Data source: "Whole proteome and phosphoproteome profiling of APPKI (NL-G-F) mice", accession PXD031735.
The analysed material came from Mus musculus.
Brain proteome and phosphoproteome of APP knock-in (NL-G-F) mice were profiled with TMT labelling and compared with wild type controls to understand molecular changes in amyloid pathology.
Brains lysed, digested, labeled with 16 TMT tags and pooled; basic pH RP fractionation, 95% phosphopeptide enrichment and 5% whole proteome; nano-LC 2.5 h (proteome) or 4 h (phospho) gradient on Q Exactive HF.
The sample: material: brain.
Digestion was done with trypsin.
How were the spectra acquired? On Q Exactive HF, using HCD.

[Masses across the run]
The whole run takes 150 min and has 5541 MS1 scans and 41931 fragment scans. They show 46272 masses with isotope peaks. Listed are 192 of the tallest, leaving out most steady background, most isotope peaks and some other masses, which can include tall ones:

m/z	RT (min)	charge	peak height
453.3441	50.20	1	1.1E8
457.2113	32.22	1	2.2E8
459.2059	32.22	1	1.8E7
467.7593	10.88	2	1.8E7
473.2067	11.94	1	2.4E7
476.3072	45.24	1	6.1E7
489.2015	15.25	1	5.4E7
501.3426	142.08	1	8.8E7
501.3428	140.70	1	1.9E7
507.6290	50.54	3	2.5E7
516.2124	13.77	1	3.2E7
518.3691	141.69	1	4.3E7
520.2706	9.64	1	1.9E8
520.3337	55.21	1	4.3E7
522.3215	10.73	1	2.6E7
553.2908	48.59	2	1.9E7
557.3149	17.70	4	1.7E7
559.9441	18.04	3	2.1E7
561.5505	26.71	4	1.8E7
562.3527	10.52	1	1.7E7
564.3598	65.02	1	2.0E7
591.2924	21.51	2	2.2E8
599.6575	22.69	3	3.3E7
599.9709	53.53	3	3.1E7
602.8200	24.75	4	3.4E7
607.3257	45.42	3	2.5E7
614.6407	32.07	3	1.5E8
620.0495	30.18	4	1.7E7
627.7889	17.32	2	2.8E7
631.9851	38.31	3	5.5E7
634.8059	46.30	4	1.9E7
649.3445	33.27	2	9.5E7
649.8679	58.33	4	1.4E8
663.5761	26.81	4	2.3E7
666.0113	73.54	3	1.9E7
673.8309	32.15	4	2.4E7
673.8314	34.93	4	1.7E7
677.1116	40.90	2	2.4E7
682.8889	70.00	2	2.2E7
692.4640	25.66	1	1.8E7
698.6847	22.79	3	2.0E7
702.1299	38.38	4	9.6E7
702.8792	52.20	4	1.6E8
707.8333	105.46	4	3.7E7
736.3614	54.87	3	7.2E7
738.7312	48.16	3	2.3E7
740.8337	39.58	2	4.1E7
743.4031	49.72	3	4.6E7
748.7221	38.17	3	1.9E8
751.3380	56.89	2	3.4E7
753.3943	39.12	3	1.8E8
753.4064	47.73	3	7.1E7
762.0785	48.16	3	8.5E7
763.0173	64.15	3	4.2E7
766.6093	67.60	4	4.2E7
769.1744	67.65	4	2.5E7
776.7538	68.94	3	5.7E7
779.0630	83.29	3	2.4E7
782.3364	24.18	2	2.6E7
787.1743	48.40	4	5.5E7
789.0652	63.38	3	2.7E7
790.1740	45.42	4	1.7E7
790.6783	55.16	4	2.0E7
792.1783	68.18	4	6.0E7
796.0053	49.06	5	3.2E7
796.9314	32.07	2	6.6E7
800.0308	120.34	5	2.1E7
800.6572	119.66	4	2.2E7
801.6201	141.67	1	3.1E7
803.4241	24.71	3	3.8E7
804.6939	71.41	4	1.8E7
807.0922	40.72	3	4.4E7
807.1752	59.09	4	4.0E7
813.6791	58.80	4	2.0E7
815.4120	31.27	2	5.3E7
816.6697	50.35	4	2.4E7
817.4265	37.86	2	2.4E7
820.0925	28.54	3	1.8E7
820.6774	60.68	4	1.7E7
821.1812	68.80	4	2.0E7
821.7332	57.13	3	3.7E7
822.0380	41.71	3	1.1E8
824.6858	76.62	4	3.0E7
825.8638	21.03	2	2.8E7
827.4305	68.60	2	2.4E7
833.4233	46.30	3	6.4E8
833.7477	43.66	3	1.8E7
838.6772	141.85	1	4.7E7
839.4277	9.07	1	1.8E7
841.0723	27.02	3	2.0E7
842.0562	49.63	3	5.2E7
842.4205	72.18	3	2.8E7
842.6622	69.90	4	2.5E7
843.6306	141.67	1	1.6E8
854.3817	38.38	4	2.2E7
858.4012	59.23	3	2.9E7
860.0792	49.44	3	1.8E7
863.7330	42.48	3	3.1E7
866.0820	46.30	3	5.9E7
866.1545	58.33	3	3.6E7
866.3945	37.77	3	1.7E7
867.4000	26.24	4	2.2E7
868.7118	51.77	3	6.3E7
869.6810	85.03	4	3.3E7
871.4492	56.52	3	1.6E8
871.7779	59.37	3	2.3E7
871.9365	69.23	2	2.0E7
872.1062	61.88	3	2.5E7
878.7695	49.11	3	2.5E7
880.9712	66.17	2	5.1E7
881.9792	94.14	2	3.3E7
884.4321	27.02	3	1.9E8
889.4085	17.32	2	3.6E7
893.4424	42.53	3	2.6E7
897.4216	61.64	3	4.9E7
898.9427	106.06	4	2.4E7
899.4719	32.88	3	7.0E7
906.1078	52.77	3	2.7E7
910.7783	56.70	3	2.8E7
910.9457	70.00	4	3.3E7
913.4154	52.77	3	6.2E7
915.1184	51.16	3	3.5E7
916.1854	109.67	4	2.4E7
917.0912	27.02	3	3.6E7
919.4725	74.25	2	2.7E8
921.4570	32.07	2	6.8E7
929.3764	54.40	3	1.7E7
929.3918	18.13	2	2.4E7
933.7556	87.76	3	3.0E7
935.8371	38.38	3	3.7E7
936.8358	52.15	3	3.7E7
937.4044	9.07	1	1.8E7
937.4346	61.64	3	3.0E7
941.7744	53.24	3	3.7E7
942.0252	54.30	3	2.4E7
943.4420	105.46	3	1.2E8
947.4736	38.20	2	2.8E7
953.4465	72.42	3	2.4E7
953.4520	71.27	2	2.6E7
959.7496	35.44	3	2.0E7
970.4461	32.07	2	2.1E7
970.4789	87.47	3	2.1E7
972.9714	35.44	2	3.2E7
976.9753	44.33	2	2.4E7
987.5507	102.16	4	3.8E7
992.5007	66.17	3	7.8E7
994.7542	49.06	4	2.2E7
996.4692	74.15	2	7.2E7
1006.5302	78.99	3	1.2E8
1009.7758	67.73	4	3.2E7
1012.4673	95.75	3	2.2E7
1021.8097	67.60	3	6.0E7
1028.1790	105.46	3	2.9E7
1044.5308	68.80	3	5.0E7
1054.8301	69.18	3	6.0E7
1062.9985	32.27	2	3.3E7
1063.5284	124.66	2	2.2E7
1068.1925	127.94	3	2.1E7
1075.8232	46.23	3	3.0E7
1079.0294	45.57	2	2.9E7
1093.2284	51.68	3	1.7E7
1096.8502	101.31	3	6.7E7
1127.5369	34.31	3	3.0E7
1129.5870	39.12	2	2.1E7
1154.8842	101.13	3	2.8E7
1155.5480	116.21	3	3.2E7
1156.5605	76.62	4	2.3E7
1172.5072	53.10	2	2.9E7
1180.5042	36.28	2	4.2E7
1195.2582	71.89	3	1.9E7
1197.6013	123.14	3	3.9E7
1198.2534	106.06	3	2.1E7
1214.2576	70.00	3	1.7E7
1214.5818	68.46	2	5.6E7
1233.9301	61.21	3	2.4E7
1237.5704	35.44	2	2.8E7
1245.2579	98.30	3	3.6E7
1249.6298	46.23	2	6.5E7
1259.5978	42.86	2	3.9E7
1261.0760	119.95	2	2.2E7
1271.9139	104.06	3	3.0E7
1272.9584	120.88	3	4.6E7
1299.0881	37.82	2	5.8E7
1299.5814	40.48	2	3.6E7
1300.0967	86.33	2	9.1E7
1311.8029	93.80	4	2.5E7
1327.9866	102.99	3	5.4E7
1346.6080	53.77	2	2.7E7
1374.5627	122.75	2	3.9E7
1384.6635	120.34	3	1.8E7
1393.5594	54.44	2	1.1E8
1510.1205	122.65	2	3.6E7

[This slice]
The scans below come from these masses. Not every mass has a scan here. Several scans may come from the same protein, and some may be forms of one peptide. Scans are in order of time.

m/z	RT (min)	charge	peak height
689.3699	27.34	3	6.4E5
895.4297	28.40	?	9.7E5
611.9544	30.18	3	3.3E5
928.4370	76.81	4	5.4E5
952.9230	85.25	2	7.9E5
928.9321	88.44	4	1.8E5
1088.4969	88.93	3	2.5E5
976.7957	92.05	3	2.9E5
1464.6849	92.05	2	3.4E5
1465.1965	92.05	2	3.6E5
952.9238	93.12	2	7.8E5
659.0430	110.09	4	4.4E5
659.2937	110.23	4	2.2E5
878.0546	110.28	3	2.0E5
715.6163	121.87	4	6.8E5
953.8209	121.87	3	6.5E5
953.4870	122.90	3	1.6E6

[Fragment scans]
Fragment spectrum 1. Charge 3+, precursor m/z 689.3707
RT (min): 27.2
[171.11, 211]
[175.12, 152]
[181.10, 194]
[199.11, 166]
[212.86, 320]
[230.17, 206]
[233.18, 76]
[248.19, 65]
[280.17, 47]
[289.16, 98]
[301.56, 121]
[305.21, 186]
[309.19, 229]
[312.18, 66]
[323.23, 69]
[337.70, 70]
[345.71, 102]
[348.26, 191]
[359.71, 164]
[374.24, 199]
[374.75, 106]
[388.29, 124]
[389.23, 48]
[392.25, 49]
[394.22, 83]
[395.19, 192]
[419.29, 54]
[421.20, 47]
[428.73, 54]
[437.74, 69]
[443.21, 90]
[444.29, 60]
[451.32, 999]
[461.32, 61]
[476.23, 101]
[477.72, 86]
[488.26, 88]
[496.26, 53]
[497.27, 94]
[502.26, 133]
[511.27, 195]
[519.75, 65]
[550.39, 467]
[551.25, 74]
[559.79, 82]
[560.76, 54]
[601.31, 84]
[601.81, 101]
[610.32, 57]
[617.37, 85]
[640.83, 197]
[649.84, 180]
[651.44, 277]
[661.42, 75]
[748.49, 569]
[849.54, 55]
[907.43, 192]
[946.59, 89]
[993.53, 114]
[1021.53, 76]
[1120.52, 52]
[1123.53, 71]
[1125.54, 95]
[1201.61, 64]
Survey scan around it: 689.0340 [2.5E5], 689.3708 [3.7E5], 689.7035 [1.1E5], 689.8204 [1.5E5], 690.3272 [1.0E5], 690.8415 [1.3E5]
Proposed sequence: [TMTpro]-RSS[Phospho]TSSEPTPTVK[TMTpro] at M+1
Estimated probability: 0.70
Alternatives: [TMTpro]-RS[Phospho]STSSEPTPTVK[TMTpro] at M+1 (confidence 0.20)
From: Cytospin-A (Specc1l, Q2KN98)
Annotation for the leading candidate: {"171.11": "int PT-CO", "181.10": "int PT-H2O", "199.11": "int PT", "305.21": "whole tag", "309.19": "b3-H3PO4^2+", "359.71": "b4-H3PO4^2+", "374.75": "y4^2+", "443.21": "b5-H2O^2+", "451.32": "y1", "461.32": "b1", "511.27": "b7-H3PO4^2+", "550.39": "y2", "551.25": "b7-H2O^2+", "559.79": "b8-H3PO4^2+", "610.32": "b9-H3PO4^2+", "617.37": "b3-H3PO4", "651.44": "y3", "748.49": "y4", "849.54": "y5", "946.59": "y6", "1021.53": "b7-H3PO4"}

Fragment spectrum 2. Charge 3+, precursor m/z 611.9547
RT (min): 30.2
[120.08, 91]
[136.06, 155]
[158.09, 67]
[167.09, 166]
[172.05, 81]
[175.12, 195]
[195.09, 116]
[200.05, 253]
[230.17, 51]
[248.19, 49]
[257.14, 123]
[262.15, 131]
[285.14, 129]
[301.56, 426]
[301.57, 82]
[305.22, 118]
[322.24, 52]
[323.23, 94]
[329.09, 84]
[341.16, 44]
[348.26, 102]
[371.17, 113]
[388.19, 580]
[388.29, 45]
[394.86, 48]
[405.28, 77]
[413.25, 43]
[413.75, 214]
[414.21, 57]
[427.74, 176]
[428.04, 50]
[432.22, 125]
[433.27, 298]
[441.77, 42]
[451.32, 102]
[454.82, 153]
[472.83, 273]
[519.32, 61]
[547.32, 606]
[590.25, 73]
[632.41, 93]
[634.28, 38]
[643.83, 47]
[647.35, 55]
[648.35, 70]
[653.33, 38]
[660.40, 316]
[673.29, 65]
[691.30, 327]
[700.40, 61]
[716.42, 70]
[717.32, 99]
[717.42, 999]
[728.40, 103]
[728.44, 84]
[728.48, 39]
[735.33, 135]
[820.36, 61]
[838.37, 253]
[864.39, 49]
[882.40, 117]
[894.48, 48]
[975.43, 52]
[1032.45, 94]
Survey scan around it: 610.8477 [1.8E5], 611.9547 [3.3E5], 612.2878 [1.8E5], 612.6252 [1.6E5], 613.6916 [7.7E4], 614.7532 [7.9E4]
Proposed sequence: [TMTpro]-QNLGHFTSDTS[Phospho]SR
Estimated probability: 0.55
Alternatives: [TMTpro]-QNLGHFTSDT[Phospho]SSR (confidence 0.20); [TMTpro]-QNLGHFTS[Phospho]DTSSR (confidence 0.15)
From: Tomoregulin-1 (Tmeff1, Q6PFE7)
Annotation for the leading candidate: {"120.08": "immonium F", "158.09": "y1-NH3", "167.09": "int GH-CO", "175.12": "y1", "195.09": "int GH", "257.14": "int HF-CO", "262.15": "y2", "285.14": "int HF", "305.22": "whole tag", "405.28": "a1", "427.74": "b5^2+", "432.22": "y4-H3PO4", "433.27": "b1", "519.32": "a2", "547.32": "b2", "632.41": "a3", "634.28": "y6-H3PO4", "643.83": "b9-H2O^2+", "660.40": "b3", "700.40": "b4-NH3", "717.42": "b4", "735.33": "y7-H3PO4", "882.40": "y8-H3PO4"}

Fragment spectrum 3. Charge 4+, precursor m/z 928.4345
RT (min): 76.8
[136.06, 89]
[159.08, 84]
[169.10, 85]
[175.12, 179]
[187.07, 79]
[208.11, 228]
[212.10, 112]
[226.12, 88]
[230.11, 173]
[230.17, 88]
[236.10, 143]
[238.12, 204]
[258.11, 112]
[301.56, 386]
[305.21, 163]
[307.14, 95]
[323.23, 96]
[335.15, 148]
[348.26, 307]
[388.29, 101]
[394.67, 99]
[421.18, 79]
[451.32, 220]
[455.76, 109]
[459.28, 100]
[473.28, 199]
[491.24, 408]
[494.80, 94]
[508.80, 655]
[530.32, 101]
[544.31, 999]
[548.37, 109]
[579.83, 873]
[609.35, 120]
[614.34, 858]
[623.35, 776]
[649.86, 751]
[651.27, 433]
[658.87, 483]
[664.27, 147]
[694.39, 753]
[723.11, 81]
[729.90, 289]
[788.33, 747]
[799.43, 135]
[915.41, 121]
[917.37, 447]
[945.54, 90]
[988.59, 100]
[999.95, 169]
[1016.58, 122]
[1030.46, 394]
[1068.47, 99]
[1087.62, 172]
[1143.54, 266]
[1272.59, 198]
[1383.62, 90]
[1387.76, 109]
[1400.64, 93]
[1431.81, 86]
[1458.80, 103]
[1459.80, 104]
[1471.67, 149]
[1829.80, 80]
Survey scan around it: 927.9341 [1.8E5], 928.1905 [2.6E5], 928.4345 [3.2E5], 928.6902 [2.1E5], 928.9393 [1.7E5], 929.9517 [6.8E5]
Proposed sequence: [+304.2071]-RPAASSAAAASAAASS[+79.9663]PAGGGGEAQELLEHC[+58.0055]GVC[+58.0055]R
Estimated probability: 0.80
Alternatives: [+304.2071]-RPAASSAAAASAAAS[+79.9663]SPAGGGGEAQELLEHC[+58.0055]GVC[+58.0055]R (confidence 0.10)
From: Transcription intermediary factor 1-beta (Trim28, Q62318)
Annotation for the leading candidate: {"159.08": "int AS", "169.10": "int PA", "175.12": "y1", "187.07": "int GE", "212.10": "int AAS-H2O", "226.12": "int PAG", "230.11": "int AAS", "258.11": "int QE", "305.21": "whole tag", "473.28": "b7^2+", "508.80": "b8^2+", "544.31": "b9^2+", "579.83": "b10^2+", "614.34": "b11-H2O^2+", "623.35": "b11^2+", "649.86": "b12-H2O^2+", "658.87": "b12^2+", "694.39": "b13^2+", "729.90": "b14^2+", "945.54": "b7", "988.59": "a8", "1016.58": "b8", "1087.62": "b9", "1387.76": "b13", "1458.80": "b14", "1459.80": "b14 M+1"}

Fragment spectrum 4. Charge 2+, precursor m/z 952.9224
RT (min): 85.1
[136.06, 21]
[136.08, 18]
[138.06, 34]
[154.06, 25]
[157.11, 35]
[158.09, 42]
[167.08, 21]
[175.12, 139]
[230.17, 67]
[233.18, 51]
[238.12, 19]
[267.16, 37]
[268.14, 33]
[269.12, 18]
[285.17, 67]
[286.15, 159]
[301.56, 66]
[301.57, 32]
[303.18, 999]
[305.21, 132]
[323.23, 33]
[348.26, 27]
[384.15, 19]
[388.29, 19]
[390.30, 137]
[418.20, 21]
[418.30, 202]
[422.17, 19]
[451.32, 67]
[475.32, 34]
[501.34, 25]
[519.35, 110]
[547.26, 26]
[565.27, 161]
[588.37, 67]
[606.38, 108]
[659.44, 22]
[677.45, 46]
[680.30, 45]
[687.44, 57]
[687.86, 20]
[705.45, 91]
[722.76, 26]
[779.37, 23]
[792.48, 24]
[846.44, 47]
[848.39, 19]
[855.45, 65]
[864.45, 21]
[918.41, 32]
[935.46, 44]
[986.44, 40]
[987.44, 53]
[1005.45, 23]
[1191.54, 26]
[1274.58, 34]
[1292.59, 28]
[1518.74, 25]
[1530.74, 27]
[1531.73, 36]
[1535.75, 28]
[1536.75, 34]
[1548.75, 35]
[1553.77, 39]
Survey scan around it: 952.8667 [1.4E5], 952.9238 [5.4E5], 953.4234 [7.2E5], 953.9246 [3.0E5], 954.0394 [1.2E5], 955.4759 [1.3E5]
Proposed sequence: [TMTpro]-LTSVSS[Phospho]S[Phospho]VDFDQR
Estimated probability: 0.95
Alternatives: nothing close
From: Isoform 2 of Mechanosensitive cation channel TMEM63B (Tmem63b, Q3TWI9-2) (or a close relative)
Annotation: {"157.11": "y1-H2O", "158.09": "y1-NH3", "175.12": "y1", "285.17": "y2-H2O", "286.15": "y2-NH3", "303.18": "y2", "305.21": "whole tag", "390.30": "a1", "418.20": "y3", "418.30": "b1", "501.34": "b2-H2O", "519.35": "b2", "547.26": "y4-H2O", "565.27": "y4", "588.37": "b3-H2O", "606.38": "b3", "677.45": "a4", "680.30": "y5", "687.44": "b4-H2O", "705.45": "b4", "779.37": "y6", "792.48": "b5", "848.39": "y7-H3PO4"}

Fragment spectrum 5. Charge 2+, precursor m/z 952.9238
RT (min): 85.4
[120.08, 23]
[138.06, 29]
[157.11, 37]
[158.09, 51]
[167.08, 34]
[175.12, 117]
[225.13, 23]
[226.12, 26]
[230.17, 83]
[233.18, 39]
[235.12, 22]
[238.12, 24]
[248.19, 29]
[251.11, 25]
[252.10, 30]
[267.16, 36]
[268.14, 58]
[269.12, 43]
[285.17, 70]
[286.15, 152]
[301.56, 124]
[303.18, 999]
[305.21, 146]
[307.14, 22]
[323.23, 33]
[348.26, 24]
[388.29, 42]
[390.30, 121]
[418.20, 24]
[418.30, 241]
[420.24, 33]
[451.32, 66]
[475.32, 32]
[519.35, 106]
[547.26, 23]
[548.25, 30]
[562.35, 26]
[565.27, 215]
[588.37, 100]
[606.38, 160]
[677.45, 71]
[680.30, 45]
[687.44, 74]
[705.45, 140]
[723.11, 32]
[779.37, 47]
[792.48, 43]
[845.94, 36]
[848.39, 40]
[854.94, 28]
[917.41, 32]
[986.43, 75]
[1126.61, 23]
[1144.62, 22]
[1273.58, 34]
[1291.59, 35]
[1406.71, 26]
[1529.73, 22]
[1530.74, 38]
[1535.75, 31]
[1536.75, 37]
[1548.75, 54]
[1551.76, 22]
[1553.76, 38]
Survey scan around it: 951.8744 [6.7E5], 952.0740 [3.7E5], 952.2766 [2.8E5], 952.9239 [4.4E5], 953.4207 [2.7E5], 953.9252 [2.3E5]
The same precursor as scan 4 and at about the same time. The peaks in common include that scan's b4, b5, y1, y2, y3, y4, y5 and y6.
Proposed sequence: [TMTpro]-LTSVSS[Phospho]S[Phospho]VDFDQR
Estimated probability: 0.98
Alternatives: nothing close
From: Isoform 2 of Mechanosensitive cation channel TMEM63B (Tmem63b, Q3TWI9-2) (or a close relative)
Annotation: {"120.08": "immonium F", "157.11": "y1-H2O", "158.09": "y1-NH3", "175.12": "y1", "285.17": "y2-H2O", "286.15": "y2-NH3", "303.18": "y2", "305.21": "whole tag", "390.30": "a1", "418.20": "y3", "418.30": "b1", "519.35": "b2", "547.26": "y4-H2O", "548.25": "y4-NH3", "565.27": "y4", "588.37": "b3-H2O", "606.38": "b3", "677.45": "a4", "680.30": "y5", "687.44": "b4-H2O", "705.45": "b4", "779.37": "y6", "792.48": "b5", "848.39": "y7-H3PO4"}

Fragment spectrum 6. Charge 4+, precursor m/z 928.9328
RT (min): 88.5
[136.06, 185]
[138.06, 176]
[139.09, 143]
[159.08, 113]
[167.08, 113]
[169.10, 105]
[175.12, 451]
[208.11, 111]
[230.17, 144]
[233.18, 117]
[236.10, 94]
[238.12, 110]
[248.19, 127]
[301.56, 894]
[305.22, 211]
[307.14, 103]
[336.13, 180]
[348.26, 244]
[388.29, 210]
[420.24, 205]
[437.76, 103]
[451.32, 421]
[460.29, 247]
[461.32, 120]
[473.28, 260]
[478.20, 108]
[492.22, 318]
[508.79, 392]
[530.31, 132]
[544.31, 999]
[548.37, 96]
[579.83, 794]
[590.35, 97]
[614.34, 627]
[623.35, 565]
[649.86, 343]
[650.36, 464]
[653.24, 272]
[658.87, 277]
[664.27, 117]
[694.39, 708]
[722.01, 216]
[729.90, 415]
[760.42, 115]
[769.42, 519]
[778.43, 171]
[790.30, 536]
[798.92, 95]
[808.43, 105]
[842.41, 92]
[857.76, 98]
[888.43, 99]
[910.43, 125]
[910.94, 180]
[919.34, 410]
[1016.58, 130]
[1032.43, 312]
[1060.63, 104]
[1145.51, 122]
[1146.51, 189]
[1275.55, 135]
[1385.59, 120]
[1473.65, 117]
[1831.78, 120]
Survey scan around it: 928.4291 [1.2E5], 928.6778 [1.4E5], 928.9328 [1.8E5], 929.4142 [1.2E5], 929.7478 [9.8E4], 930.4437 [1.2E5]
Proposed sequence: [+304.2071]-RPAASSAAAASAAASS[+79.9663]PAGGGGEAQELLEHC[+58.0055]GVC[+58.0055]R at M+2
Estimated probability: 0.75
Alternatives: [+304.2071]-RPAASSAAAASAAAS[+79.9663]SPAGGGGEAQELLEHC[+58.0055]GVC[+58.0055]R at M+2 (confidence 0.15)
From: Transcription intermediary factor 1-beta (Trim28, Q62318)
Annotation for the leading candidate: {"159.08": "int AS", "169.10": "int PA", "175.12": "y1", "305.22": "whole tag", "336.13": "y2", "437.76": "b6^2+", "461.32": "b1", "473.28": "b7^2+", "492.22": "y4", "508.79": "b8^2+", "544.31": "b9^2+", "579.83": "b10^2+", "614.34": "b11-H2O^2+", "623.35": "b11^2+", "649.86": "b12-H2O^2+", "650.36": "b12-H2O^2+ M+1", "653.24": "y5", "658.87": "b12^2+", "694.39": "b13^2+", "729.90": "b14^2+", "790.30": "y6", "919.34": "y7", "1016.58": "b8", "1032.43": "y8", "1145.51": "y9", "1146.51": "y9 M+1", "1385.59": "y11-NH3", "1473.65": "y12"}

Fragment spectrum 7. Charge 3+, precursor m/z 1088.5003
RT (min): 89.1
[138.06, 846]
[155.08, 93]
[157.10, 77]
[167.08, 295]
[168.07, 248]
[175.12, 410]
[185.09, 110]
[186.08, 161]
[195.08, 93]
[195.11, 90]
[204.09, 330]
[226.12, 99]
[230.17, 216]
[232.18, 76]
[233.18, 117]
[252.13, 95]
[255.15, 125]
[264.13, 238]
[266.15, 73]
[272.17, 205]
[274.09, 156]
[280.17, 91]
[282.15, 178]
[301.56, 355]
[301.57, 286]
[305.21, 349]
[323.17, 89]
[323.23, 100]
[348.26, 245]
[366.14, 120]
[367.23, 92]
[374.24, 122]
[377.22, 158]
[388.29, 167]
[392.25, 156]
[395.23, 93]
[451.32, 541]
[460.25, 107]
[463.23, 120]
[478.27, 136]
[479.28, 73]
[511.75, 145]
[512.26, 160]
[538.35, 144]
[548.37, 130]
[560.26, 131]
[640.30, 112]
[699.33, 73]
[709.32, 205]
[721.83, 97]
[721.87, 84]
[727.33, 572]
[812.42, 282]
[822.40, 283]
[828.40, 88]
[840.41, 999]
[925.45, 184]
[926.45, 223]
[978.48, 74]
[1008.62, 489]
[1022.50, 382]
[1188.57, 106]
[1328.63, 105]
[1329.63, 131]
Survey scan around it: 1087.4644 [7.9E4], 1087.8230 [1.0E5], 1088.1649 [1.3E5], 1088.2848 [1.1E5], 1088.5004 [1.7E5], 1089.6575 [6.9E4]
Proposed sequence: [+304.2071]-SSC[+58.0055]SLPPSLTTSTLAS[+79.9663]PS[+79.9663]PPSSGHSTPR at M+2
Estimated probability: 0.25
Alternatives: [+304.2071]-SSC[+58.0055]SLPPS[+79.9663]LTTSTLASPS[+79.9663]PPSSGHSTPR at M+2 (confidence 0.25); [+304.2071]-SSC[+58.0055]SLPPSLT[+79.9663]TSTLASPS[+79.9663]PPSSGHSTPR at M+2 (confidence 0.05); [+304.2071]-SSC[+58.0055]SLPPSLTTS[+79.9663]TLASPS[+79.9663]PPSSGHSTPR at M+2 (confidence 0.05); none of these (confidence 0.40)
From: Liprin-alpha-3 (Ppfia3, P60469), if the peptide is right
Annotation for the leading candidate: {"175.12": "y1", "255.15": "y2-NH3", "264.13": "int PPS-H2O", "272.17": "y2", "282.15": "int PPS", "305.21": "whole tag", "392.25": "b1", "395.23": "int SLPP", "460.25": "y4", "463.23": "y9^2+", "479.28": "b2", "511.75": "y10^2+", "512.26": "y10^2+ M+1", "640.30": "b3", "699.33": "a4", "709.32": "b4-H2O", "727.33": "b4", "812.42": "a5", "822.40": "b5-H2O", "828.40": "y8", "840.41": "b5", "925.45": "y9", "926.45": "y9 M+1", "1022.50": "y10", "1188.57": "y12-H3PO4"}

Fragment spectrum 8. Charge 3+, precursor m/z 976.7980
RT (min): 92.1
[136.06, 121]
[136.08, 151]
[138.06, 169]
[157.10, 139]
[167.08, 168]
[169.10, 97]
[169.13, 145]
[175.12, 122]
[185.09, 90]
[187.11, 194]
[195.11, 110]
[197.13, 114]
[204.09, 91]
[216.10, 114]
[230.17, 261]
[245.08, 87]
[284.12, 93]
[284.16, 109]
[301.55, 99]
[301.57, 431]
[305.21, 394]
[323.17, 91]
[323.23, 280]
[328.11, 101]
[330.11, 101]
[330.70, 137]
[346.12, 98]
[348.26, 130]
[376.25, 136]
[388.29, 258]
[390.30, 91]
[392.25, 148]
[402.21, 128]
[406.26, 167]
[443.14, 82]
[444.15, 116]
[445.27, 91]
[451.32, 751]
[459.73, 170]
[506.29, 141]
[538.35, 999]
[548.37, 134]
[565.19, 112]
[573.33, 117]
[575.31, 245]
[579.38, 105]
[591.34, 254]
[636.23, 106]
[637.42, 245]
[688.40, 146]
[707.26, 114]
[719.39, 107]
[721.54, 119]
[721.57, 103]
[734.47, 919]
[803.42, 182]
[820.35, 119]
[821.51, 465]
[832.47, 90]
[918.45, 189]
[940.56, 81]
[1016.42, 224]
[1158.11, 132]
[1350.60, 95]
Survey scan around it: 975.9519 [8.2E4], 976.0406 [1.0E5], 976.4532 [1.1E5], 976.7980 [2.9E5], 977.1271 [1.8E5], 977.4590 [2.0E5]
Proposed sequence: [TMTpro]-SNS[Phospho]LDDSTEDVQSMDVSPVSK[TMTpro]
Estimated probability: 0.99
Alternatives: nothing close
From: MAP7 domain-containing protein 2 (Map7d2, A2AG50)
Annotation: {"284.16": "int VSP", "305.21": "whole tag", "328.11": "int TED-H2O", "346.12": "int TED", "392.25": "b1", "451.32": "y1", "506.29": "b2", "538.35": "y2", "575.31": "b3-H3PO4", "637.42": "y3", "688.40": "b4-H3PO4", "734.47": "y4", "803.42": "b5-H3PO4", "821.51": "y5", "918.45": "b6-H3PO4", "1016.42": "b6", "1350.60": "b10-H3PO4"}

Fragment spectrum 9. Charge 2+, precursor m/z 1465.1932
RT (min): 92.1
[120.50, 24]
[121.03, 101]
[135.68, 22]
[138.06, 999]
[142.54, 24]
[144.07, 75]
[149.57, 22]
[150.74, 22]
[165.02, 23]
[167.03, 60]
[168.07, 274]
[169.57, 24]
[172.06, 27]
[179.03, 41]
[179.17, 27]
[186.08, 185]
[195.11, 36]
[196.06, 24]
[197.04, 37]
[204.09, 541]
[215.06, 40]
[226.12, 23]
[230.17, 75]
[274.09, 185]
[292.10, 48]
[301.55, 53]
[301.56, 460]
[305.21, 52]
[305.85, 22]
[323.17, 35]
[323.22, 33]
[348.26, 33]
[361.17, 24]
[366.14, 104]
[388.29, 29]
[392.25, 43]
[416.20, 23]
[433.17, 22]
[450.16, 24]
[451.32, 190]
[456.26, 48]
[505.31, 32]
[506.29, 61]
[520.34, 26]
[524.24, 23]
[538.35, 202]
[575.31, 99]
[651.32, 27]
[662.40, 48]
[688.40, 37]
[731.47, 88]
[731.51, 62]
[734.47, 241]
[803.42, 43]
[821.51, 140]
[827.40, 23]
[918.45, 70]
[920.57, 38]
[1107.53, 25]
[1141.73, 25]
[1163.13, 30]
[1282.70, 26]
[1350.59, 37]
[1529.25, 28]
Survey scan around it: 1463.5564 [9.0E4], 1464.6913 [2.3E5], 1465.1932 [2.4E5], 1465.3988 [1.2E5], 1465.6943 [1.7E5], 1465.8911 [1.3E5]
Proposed sequence: [TMTpro]-SNS[Phospho]LDDSTEDVQSMDVSPVSK[TMTpro] at M+1
Estimated probability: 0.98
Alternatives: nothing close
From: MAP7 domain-containing protein 2 (Map7d2, A2AG50)
Annotation: {"305.21": "whole tag", "392.25": "b1", "433.17": "int SMDV", "451.32": "y1", "506.29": "b2", "520.34": "y2-H2O", "538.35": "y2", "575.31": "b3-H3PO4", "688.40": "b4-H3PO4", "734.47": "y4", "803.42": "b5-H3PO4", "821.51": "y5", "918.45": "b6-H3PO4", "920.57": "y6", "1350.59": "b10-H3PO4"}

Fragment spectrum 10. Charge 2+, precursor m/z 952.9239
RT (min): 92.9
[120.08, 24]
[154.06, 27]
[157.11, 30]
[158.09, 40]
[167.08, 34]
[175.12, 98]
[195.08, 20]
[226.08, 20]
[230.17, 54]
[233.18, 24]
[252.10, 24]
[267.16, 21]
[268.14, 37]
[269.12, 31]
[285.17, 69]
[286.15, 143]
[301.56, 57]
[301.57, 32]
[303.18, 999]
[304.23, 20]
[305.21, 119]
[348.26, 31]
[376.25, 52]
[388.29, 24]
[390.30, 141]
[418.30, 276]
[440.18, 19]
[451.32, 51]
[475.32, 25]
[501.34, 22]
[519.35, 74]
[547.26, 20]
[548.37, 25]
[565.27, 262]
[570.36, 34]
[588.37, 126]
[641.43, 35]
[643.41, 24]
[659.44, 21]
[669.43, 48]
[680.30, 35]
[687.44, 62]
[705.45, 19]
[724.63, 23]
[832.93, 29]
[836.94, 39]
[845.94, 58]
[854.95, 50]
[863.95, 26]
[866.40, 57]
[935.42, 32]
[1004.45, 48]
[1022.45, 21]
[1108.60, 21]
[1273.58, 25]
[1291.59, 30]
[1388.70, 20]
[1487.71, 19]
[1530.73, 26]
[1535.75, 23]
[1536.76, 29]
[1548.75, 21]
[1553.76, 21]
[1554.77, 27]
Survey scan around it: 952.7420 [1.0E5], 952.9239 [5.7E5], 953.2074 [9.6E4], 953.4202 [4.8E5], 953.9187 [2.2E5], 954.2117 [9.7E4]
Same precursor as scan 5, but 8 min later. A modification may sit on another residue here, which would move the fragments between the two sites. Shared peaks include that scan's b1, b2, y1, y2, y4 and y5.
Proposed sequence: [TMTpro]-LTS[Phospho]VSS[Phospho]SVDFDQR
Estimated probability: 0.75
Alternatives: [TMTpro]-LTS[Phospho]VS[Phospho]SSVDFDQR (confidence 0.15); [TMTpro]-LTSVS[Phospho]S[Phospho]SVDFDQR (confidence 0.05)
From: Isoform 2 of Mechanosensitive cation channel TMEM63B (Tmem63b, Q3TWI9-2) (or a close relative)
Annotation for the leading candidate: {"120.08": "immonium F", "157.11": "y1-H2O", "158.09": "y1-NH3", "175.12": "y1", "285.17": "y2-H2O", "286.15": "y2-NH3", "303.18": "y2", "305.21": "whole tag", "390.30": "a1", "418.30": "b1", "501.34": "b2-H2O", "519.35": "b2", "547.26": "y4-H2O", "565.27": "y4", "588.37": "b3-H3PO4", "680.30": "y5", "687.44": "b4-H3PO4", "866.40": "y7", "935.42": "y8-H3PO4", "1022.45": "y9-H3PO4"}

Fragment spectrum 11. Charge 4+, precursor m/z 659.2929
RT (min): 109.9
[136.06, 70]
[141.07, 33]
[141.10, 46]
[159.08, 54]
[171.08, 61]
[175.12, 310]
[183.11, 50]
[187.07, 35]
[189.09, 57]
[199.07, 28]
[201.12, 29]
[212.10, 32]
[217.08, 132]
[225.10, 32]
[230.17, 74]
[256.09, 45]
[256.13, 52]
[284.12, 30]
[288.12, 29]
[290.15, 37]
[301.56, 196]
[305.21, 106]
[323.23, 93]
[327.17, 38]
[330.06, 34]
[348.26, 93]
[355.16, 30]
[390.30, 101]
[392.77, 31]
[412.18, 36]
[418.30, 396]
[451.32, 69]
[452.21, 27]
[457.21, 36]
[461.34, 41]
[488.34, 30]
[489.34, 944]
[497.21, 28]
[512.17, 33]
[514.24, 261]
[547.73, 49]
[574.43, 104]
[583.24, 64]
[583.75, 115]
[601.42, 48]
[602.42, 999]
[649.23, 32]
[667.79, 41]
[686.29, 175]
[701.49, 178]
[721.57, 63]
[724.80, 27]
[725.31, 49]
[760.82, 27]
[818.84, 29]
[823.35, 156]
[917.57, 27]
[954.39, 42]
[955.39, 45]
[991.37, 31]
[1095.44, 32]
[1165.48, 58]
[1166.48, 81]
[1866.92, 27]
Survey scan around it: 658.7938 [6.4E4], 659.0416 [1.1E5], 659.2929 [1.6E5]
Proposed sequence: [TMTpro]-LALVTDADS[Phospho]VAS[Phospho]AMHGDSHDR at M+2
Estimated probability: 0.85
Alternatives: [TMTpro]-LALVT[Phospho]DADSVAS[Phospho]AMHGDSHDR at M+2 (confidence 0.10)
From: Isoform 2 of Mechanosensitive cation channel TMEM63B (Tmem63b, Q3TWI9-2)
Annotation for the leading candidate: {"159.08": "int DA-CO", "175.12": "y1", "183.11": "int VT-H2O", "187.07": "int DA", "189.09": "int TD-CO", "199.07": "int TD-H2O", "201.12": "int VT", "217.08": "int TD", "225.10": "int SH", "288.12": "int TDA", "290.15": "y2", "305.21": "whole tag", "390.30": "a1", "412.18": "y7^2+", "418.30": "b1", "461.34": "a2", "489.34": "b2", "497.21": "y4-NH3", "514.24": "y4", "547.73": "y10-H3PO4^2+", "574.43": "a3", "583.24": "y11-H3PO4^2+", "583.75": "y11-H3PO4^2+ M+1", "602.42": "b3", "686.29": "y6", "701.49": "b4", "823.35": "y7", "917.57": "b6", "954.39": "y8", "955.39": "y8 M+1", "1165.48": "y11-H3PO4", "1166.48": "y11-H3PO4 M+1"}

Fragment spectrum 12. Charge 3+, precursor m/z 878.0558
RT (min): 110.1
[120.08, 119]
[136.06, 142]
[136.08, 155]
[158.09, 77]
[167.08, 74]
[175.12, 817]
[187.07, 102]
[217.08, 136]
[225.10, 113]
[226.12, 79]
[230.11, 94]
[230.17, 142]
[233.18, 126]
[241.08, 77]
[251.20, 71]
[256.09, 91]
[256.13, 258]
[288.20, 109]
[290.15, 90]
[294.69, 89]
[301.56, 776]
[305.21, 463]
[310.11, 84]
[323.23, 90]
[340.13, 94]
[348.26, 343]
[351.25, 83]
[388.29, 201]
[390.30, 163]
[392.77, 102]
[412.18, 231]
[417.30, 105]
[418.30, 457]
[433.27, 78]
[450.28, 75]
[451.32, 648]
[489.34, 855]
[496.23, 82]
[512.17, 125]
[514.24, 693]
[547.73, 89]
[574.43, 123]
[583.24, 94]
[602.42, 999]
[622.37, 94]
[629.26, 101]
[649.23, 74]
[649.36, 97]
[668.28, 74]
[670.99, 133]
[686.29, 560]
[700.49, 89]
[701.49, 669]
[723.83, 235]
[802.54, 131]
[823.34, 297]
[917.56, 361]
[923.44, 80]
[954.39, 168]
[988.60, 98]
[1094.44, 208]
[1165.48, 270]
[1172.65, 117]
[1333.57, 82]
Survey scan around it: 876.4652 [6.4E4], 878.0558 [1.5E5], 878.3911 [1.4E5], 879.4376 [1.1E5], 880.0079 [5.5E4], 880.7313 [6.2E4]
Proposed sequence: [TMTpro]-LALVTDADS[Phospho]VAS[Phospho]AMHGDSHDR
Estimated probability: 0.99
Alternatives: nothing close
From: Isoform 2 of Mechanosensitive cation channel TMEM63B (Tmem63b, Q3TWI9-2)
Annotation: {"158.09": "y1-NH3", "175.12": "y1", "187.07": "int DA", "217.08": "int TD", "225.10": "int SH", "290.15": "y2", "305.21": "whole tag", "310.11": "int HGD", "340.13": "int DSH", "390.30": "a1", "412.18": "y7^2+", "418.30": "b1", "489.34": "b2", "496.23": "y4-H2O", "514.24": "y4", "547.73": "y10-H3PO4^2+", "574.43": "a3", "583.24": "y11-H3PO4^2+", "602.42": "b3", "629.26": "y5", "668.28": "y6-H2O", "686.29": "y6", "701.49": "b4", "802.54": "b5", "823.34": "y7", "917.56": "b6", "954.39": "y8", "988.60": "b7", "1094.44": "y10-H3PO4", "1165.48": "y11-H3PO4", "1172.65": "b9-H3PO4"}

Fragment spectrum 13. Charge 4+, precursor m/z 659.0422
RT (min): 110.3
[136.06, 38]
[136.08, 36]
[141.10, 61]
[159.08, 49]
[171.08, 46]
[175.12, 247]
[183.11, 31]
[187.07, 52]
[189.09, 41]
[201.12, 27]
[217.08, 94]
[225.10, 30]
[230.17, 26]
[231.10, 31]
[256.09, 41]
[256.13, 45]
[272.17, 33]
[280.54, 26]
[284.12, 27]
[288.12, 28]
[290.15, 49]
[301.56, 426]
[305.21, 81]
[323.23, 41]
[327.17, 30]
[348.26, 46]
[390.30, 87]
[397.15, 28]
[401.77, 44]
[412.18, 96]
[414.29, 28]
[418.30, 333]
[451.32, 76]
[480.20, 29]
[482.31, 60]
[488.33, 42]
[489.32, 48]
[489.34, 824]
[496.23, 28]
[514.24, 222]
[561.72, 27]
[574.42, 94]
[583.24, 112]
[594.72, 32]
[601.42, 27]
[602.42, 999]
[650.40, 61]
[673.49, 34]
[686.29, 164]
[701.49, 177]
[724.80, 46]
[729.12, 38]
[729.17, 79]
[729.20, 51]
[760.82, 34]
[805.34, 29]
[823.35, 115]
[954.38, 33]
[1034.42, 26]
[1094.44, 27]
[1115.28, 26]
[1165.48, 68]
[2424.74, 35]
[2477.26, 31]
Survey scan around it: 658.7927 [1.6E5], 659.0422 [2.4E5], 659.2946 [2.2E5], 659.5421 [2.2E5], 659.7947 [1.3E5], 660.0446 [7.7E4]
Proposed sequence: [TMTpro]-LALVTDADS[Phospho]VAS[Phospho]AMHGDSHDR at M+1
Estimated probability: 0.90
Alternatives: [TMTpro]-LALVT[Phospho]DADSVAS[Phospho]AMHGDSHDR at M+1 (confidence 0.05)
From: Isoform 2 of Mechanosensitive cation channel TMEM63B (Tmem63b, Q3TWI9-2)
Annotation for the leading candidate: {"159.08": "int DA-CO", "175.12": "y1", "183.11": "int VT-H2O", "187.07": "int DA", "189.09": "int TD-CO", "201.12": "int VT", "217.08": "int TD", "225.10": "int SH", "288.12": "int TDA", "290.15": "y2", "305.21": "whole tag", "390.30": "a1", "397.15": "int HGDS", "412.18": "y7^2+", "418.30": "b1", "489.34": "b2", "496.23": "y4-H2O", "514.24": "y4", "574.42": "a3", "583.24": "y11-H3PO4^2+", "602.42": "b3", "673.49": "a4", "686.29": "y6", "701.49": "b4", "805.34": "y7-H2O", "823.35": "y7", "954.38": "y8", "1094.44": "y10-H3PO4", "1165.48": "y11-H3PO4"}

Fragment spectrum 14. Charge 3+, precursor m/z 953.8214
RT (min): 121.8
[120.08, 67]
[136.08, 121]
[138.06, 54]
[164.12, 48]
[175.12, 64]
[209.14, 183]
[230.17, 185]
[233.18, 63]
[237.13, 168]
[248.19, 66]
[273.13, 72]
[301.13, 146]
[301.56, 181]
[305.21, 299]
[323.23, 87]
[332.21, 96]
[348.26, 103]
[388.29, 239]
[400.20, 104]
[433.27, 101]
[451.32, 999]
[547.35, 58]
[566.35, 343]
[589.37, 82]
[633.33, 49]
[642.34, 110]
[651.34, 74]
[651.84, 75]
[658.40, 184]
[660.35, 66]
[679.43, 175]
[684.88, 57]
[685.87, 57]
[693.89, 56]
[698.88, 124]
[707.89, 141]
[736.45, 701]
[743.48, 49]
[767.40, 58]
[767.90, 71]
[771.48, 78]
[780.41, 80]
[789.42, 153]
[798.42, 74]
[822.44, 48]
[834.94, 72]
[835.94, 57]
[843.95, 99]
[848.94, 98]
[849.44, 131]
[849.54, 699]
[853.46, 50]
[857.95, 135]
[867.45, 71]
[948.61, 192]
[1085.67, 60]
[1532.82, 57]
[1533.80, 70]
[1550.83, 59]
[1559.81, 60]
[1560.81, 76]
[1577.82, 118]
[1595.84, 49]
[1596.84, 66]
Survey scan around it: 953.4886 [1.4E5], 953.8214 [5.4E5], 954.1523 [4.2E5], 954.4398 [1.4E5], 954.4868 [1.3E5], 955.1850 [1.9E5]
Proposed sequence: [TMTpro]-QRS[Phospho]LSTSGESLY[Phospho]HVLGLDK[TMTpro] at M+1
Estimated probability: 0.40
Alternatives: [TMTpro]-QRS[Phospho]LS[Phospho]TSGESLYHVLGLDK[TMTpro] at M+1 (confidence 0.10); [TMTpro]-QRSLS[Phospho]TSGESLY[Phospho]HVLGLDK[TMTpro] at M+1 (confidence 0.05); [TMTpro]-QRS[Phospho]LSTS[Phospho]GESLYHVLGLDK[TMTpro] at M+1 (confidence 0.05); none of these (confidence 0.40)
From: DnaJ homolog subfamily C member 5 (Dnajc5, P60904), if the peptide is right
Annotation for the leading candidate: {"136.08": "immonium Y", "209.14": "int HV-CO", "237.13": "int HV", "305.21": "whole tag", "433.27": "b1", "451.32": "y1", "566.35": "y2", "589.37": "b2", "658.40": "b3-H3PO4", "660.35": "b10-H3PO4^2+", "679.43": "y3", "736.45": "y4", "771.48": "b4-H3PO4", "848.94": "y12-H2O^2+", "849.44": "y12-H2O^2+ M+1", "849.54": "y5", "857.95": "y12^2+", "948.61": "y6", "1085.67": "y7"}

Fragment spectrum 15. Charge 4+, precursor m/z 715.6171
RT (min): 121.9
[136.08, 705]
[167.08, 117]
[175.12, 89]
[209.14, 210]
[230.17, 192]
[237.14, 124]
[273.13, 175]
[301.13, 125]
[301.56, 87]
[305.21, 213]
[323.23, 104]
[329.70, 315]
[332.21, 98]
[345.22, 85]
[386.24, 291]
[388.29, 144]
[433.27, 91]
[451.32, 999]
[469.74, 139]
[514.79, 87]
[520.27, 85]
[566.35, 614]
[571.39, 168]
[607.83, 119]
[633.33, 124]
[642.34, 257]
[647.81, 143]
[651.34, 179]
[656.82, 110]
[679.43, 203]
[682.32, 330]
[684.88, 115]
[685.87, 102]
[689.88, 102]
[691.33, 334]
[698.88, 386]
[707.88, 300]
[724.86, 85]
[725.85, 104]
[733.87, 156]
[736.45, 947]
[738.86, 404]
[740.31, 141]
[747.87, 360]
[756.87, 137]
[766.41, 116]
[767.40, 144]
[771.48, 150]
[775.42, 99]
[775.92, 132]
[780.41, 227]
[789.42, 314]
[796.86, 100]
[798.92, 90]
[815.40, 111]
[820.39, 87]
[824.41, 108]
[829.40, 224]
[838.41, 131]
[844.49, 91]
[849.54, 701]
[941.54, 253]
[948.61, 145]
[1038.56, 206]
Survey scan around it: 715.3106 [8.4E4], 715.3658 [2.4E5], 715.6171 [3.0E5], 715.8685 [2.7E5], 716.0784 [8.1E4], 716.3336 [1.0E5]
Proposed sequence: [TMTpro]-QRS[Phospho]LS[Phospho]TSGESLYHVLGLDK[TMTpro] at M+1
Estimated probability: 0.90
Alternatives: [TMTpro]-QRS[Phospho]LST[Phospho]SGESLYHVLGLDK[TMTpro] at M+1 (confidence 0.05)
From: DnaJ homolog subfamily C member 5 (Dnajc5, P60904)
Annotation for the leading candidate: {"136.08": "immonium Y", "209.14": "int HV-CO", "237.14": "int HV", "273.13": "int YH-CO", "301.13": "int YH", "305.21": "whole tag", "329.70": "b3-H3PO4^2+", "386.24": "b4-H3PO4^2+", "433.27": "b1", "451.32": "y1", "469.74": "b5-H3PO4^2+", "520.27": "b6-H3PO4^2+", "566.35": "y2", "656.82": "b9-H3PO4^2+", "679.43": "y3", "736.45": "y4", "740.31": "b10-H2O^2+", "756.87": "b11-H3PO4^2+", "771.48": "b4-H3PO4", "796.86": "b11-H2O^2+", "838.41": "b12-H3PO4^2+", "849.54": "y5", "948.61": "y6"}

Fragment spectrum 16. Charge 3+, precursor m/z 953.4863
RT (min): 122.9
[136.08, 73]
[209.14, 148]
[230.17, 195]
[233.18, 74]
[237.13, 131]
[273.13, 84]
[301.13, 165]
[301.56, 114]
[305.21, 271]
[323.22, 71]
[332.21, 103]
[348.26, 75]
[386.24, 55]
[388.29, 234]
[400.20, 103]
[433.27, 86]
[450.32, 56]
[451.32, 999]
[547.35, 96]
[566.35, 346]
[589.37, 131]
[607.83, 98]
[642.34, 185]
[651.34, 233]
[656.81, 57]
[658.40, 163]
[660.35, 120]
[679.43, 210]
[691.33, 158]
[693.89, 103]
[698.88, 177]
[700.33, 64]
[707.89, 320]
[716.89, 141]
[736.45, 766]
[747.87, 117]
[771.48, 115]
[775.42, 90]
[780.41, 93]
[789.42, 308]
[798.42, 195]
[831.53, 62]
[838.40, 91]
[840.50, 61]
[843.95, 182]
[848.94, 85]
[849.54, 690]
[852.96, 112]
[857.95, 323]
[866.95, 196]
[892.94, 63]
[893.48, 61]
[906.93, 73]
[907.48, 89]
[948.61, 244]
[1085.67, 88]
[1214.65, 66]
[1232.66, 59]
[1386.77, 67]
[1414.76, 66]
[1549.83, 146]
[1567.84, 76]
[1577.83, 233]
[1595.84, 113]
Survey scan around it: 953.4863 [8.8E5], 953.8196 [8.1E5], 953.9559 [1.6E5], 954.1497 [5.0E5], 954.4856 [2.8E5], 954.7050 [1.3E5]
Proposed sequence: [TMTpro]-QRS[Phospho]LSTSGESLY[Phospho]HVLGLDK[TMTpro]
Estimated probability: 0.50
Alternatives: [TMTpro]-QRS[Phospho]LSTSGES[Phospho]LYHVLGLDK[TMTpro] (confidence 0.15); [TMTpro]-QRS[Phospho]LS[Phospho]TSGESLYHVLGLDK[TMTpro] (confidence 0.10); [TMTpro]-QRS[Phospho]LSTS[Phospho]GESLYHVLGLDK[TMTpro] (confidence 0.10); none of these (confidence 0.15)
From: DnaJ homolog subfamily C member 5 (Dnajc5, P60904)
Annotation for the leading candidate: {"136.08": "immonium Y", "209.14": "int HV-CO", "237.13": "int HV", "305.21": "whole tag", "386.24": "b4-H3PO4^2+", "433.27": "b1", "451.32": "y1", "566.35": "y2", "589.37": "b2", "656.81": "b9-H2O^2+", "658.40": "b3-H3PO4", "660.35": "b10-H3PO4^2+", "679.43": "y3", "700.33": "b10-H2O^2+", "716.89": "b11-H3PO4^2+", "736.45": "y4", "771.48": "b4-H3PO4", "831.53": "y5-H2O", "838.40": "b12-H3PO4^2+", "848.94": "y12-H2O^2+", "849.54": "y5", "857.95": "y12^2+", "892.94": "y13-NH3^2+", "906.93": "b13-H3PO4^2+", "948.61": "y6", "1085.67": "y7", "1232.66": "b9-H3PO4"}

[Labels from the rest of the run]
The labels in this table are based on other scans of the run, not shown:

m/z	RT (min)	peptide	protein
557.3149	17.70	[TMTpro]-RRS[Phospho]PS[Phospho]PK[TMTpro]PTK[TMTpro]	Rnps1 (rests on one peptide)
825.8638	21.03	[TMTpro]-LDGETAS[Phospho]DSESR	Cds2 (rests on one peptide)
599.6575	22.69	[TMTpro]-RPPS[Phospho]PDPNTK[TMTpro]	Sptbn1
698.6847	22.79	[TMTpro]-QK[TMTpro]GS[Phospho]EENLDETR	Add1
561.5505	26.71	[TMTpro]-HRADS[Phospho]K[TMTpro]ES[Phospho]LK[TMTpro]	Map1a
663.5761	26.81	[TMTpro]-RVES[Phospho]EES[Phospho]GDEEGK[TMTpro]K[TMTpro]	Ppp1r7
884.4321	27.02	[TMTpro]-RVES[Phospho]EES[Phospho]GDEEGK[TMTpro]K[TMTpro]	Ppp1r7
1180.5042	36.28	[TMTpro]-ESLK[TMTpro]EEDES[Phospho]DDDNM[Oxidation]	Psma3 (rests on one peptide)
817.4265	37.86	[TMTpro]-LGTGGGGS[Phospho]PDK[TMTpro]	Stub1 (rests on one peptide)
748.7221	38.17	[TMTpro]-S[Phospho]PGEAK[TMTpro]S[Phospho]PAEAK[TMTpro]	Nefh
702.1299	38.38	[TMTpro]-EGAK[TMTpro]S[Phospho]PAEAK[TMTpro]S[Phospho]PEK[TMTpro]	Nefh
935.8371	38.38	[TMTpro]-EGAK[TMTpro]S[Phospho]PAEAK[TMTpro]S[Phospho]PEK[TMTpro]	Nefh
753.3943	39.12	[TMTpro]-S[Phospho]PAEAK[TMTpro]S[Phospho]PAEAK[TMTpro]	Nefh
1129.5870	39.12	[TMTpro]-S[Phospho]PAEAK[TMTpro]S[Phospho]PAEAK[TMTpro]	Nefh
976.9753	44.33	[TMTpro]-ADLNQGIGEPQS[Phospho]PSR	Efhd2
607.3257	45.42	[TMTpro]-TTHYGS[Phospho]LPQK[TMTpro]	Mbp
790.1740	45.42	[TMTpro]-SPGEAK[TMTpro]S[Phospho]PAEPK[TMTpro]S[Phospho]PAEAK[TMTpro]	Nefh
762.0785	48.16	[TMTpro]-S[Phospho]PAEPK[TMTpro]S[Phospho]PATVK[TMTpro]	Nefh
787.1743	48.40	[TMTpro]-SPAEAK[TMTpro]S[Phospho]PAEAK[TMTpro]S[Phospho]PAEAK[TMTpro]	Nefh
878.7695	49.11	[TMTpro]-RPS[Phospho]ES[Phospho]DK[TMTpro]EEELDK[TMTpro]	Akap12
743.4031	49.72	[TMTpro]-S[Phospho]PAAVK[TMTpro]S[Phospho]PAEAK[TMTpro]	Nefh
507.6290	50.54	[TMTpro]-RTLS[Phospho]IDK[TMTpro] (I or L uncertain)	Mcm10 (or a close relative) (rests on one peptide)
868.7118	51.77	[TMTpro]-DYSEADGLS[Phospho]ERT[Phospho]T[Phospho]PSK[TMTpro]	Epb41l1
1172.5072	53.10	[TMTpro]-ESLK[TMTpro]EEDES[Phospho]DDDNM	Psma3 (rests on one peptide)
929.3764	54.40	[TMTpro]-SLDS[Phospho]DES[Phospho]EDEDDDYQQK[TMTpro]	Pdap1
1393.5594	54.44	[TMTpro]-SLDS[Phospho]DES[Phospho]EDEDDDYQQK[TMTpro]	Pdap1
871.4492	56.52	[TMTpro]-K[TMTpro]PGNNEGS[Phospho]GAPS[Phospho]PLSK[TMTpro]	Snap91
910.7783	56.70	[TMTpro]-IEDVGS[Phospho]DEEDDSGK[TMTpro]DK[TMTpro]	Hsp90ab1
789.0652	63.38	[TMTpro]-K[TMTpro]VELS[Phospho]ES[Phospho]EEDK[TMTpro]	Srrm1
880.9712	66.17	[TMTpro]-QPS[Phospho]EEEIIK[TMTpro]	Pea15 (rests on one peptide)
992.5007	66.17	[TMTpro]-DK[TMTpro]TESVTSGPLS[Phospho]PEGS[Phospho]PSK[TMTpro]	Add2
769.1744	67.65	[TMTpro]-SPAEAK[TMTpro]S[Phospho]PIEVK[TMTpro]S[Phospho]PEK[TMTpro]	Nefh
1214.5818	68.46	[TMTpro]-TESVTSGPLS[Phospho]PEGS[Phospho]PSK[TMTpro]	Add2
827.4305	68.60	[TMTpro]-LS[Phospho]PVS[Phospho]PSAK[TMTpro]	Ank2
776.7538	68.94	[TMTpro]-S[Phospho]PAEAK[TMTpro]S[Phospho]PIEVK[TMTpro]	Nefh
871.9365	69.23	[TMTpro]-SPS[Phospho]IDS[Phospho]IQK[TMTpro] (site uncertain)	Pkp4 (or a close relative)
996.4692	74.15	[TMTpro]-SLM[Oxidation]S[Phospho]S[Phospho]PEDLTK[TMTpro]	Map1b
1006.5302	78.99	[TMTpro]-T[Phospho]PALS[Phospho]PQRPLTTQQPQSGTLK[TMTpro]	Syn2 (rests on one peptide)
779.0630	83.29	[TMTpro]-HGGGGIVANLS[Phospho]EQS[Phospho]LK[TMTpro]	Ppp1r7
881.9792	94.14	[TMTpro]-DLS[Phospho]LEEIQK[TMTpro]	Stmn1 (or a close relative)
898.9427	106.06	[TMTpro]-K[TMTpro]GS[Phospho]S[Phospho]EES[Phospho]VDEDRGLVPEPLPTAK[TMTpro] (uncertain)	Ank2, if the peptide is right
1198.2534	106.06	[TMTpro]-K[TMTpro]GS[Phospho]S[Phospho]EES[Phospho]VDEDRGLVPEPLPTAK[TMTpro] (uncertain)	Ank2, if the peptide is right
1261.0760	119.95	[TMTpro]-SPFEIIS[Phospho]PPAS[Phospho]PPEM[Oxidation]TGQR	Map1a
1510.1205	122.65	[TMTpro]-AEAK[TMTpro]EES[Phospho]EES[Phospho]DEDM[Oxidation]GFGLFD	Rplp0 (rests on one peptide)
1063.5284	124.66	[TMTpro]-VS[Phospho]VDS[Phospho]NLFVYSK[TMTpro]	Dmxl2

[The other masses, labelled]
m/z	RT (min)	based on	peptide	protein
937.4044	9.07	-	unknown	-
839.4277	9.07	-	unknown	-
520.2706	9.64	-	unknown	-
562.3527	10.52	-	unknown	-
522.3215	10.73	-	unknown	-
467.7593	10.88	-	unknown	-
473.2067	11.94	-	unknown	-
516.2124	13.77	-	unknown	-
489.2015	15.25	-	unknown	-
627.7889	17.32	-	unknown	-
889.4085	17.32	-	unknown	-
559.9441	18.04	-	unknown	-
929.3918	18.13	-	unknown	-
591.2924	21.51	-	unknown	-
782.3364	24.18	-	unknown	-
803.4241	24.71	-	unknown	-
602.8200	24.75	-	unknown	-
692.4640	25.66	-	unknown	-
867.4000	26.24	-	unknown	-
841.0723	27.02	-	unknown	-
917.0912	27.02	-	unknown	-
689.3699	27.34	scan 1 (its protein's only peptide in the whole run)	[TMTpro]-RSS[Phospho]TSSEPTPTVK[TMTpro] at M+1 (site uncertain)	Specc1l (rests on one peptide)
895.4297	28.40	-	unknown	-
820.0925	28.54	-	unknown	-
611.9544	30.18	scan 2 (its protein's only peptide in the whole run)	[TMTpro]-QNLGHFTSDTS[Phospho]SR (site uncertain)	Tmeff1 (rests on one peptide)
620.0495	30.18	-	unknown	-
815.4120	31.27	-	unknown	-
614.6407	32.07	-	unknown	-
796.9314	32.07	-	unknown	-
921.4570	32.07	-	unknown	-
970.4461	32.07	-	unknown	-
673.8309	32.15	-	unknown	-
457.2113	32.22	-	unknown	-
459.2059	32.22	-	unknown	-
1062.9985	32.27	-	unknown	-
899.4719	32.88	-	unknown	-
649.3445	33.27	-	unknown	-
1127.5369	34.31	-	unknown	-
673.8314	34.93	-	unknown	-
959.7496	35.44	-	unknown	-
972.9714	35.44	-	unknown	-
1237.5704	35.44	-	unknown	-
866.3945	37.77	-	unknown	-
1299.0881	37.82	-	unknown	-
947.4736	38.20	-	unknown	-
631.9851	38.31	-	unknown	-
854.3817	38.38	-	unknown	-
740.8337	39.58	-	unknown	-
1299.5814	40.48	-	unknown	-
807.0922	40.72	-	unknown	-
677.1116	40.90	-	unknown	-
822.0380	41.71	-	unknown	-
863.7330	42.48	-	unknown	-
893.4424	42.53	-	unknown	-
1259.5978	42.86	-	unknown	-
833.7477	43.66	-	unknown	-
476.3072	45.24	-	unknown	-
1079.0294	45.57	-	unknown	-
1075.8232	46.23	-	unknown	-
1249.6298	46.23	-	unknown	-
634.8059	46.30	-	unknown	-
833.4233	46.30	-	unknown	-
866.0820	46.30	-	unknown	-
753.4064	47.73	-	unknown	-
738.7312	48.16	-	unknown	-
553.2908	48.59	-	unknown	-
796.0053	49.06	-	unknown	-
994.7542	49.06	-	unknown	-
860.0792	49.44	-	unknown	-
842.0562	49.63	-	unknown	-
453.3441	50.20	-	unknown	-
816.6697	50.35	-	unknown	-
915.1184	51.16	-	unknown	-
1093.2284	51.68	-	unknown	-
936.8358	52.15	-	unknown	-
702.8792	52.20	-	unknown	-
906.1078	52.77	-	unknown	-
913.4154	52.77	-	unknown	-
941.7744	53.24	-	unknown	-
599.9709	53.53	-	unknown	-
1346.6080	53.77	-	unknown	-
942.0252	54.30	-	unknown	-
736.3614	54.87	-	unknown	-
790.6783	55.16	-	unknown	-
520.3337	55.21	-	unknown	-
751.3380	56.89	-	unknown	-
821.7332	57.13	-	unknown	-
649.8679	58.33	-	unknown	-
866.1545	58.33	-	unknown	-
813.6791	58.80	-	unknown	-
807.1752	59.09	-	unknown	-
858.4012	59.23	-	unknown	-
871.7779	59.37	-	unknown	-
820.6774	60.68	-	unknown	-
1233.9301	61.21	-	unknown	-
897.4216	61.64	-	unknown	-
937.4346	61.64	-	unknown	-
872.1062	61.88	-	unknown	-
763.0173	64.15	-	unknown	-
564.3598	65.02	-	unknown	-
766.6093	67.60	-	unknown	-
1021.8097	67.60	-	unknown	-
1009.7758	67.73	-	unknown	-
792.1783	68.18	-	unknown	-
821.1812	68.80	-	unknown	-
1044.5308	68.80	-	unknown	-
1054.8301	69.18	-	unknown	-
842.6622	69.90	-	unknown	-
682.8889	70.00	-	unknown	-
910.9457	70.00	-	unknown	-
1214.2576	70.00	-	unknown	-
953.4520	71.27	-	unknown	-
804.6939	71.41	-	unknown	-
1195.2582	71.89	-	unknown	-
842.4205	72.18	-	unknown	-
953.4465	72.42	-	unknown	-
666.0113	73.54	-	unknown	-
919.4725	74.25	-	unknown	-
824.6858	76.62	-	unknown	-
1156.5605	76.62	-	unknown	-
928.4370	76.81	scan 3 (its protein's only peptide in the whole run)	[+304.2071]-RPAASSAAAASAAASS[+79.9663]PAGGGGEAQELLEHC[+58.0055]GVC[+58.0055]R (site uncertain)	Trim28 (rests on one peptide)
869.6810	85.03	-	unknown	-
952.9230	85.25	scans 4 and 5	[TMTpro]-LTSVSS[Phospho]S[Phospho]VDFDQR	Tmem63b (or a close relative)
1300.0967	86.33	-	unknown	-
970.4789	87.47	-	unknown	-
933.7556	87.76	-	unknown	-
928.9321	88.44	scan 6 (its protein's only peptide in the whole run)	[+304.2071]-RPAASSAAAASAAASS[+79.9663]PAGGGGEAQELLEHC[+58.0055]GVC[+58.0055]R at M+2 (site uncertain)	Trim28 (rests on one peptide)
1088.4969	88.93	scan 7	[+304.2071]-SSC[+58.0055]SLPPSLTTSTLAS[+79.9663]PS[+79.9663]PPSSGHSTPR at M+2 (only a guess)	Ppfia3, if the peptide is right
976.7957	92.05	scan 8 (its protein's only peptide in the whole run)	[TMTpro]-SNS[Phospho]LDDSTEDVQSMDVSPVSK[TMTpro]	Map7d2 (rests on one peptide)
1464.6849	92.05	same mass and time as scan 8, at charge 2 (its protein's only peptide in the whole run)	[TMTpro]-SNS[Phospho]LDDSTEDVQSMDVSPVSK[TMTpro]	Map7d2 (rests on one peptide)
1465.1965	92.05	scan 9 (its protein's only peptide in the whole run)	[TMTpro]-SNS[Phospho]LDDSTEDVQSMDVSPVSK[TMTpro] at M+1	Map7d2 (rests on one peptide)
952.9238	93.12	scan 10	[TMTpro]-LTS[Phospho]VSS[Phospho]SVDFDQR (site uncertain)	Tmem63b (or a close relative)
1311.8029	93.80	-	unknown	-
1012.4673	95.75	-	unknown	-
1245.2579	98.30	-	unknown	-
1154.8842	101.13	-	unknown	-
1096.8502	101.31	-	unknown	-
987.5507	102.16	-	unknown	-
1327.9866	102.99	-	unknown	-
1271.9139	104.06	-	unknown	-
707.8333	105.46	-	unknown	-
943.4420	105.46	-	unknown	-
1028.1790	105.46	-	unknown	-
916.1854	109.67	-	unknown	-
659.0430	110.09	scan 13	[TMTpro]-LALVTDADS[Phospho]VAS[Phospho]AMHGDSHDR at M+1 (site uncertain)	Tmem63b
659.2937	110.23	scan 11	[TMTpro]-LALVTDADS[Phospho]VAS[Phospho]AMHGDSHDR at M+2 (site uncertain)	Tmem63b
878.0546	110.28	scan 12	[TMTpro]-LALVTDADS[Phospho]VAS[Phospho]AMHGDSHDR	Tmem63b
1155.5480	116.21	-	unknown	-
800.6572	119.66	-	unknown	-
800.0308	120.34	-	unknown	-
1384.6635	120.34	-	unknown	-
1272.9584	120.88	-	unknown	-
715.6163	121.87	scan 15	[TMTpro]-QRS[Phospho]LS[Phospho]TSGESLYHVLGLDK[TMTpro] at M+1 (site uncertain)	Dnajc5
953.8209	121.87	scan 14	[TMTpro]-QRS[Phospho]LSTSGESLY[Phospho]HVLGLDK[TMTpro] at M+1 (only a guess)	Dnajc5, if the peptide is right
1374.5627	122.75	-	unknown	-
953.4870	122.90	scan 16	[TMTpro]-QRS[Phospho]LSTSGESLY[Phospho]HVLGLDK[TMTpro] (site uncertain)	Dnajc5
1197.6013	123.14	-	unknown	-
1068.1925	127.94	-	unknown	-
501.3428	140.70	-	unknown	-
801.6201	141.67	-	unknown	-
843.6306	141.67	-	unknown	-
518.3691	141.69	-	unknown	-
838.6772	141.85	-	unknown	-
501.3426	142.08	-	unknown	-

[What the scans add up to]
- Scans 4, 5, 10, 11, 12 and 13: 2 peptides of Isoform 2 of Mechanosensitive cation channel TMEM63B (Tmem63b, Q3TWI9-2). These scans cover residues 72-92 and 96-108 of its 819 residues. 1 of the peptides could also come from a close relative.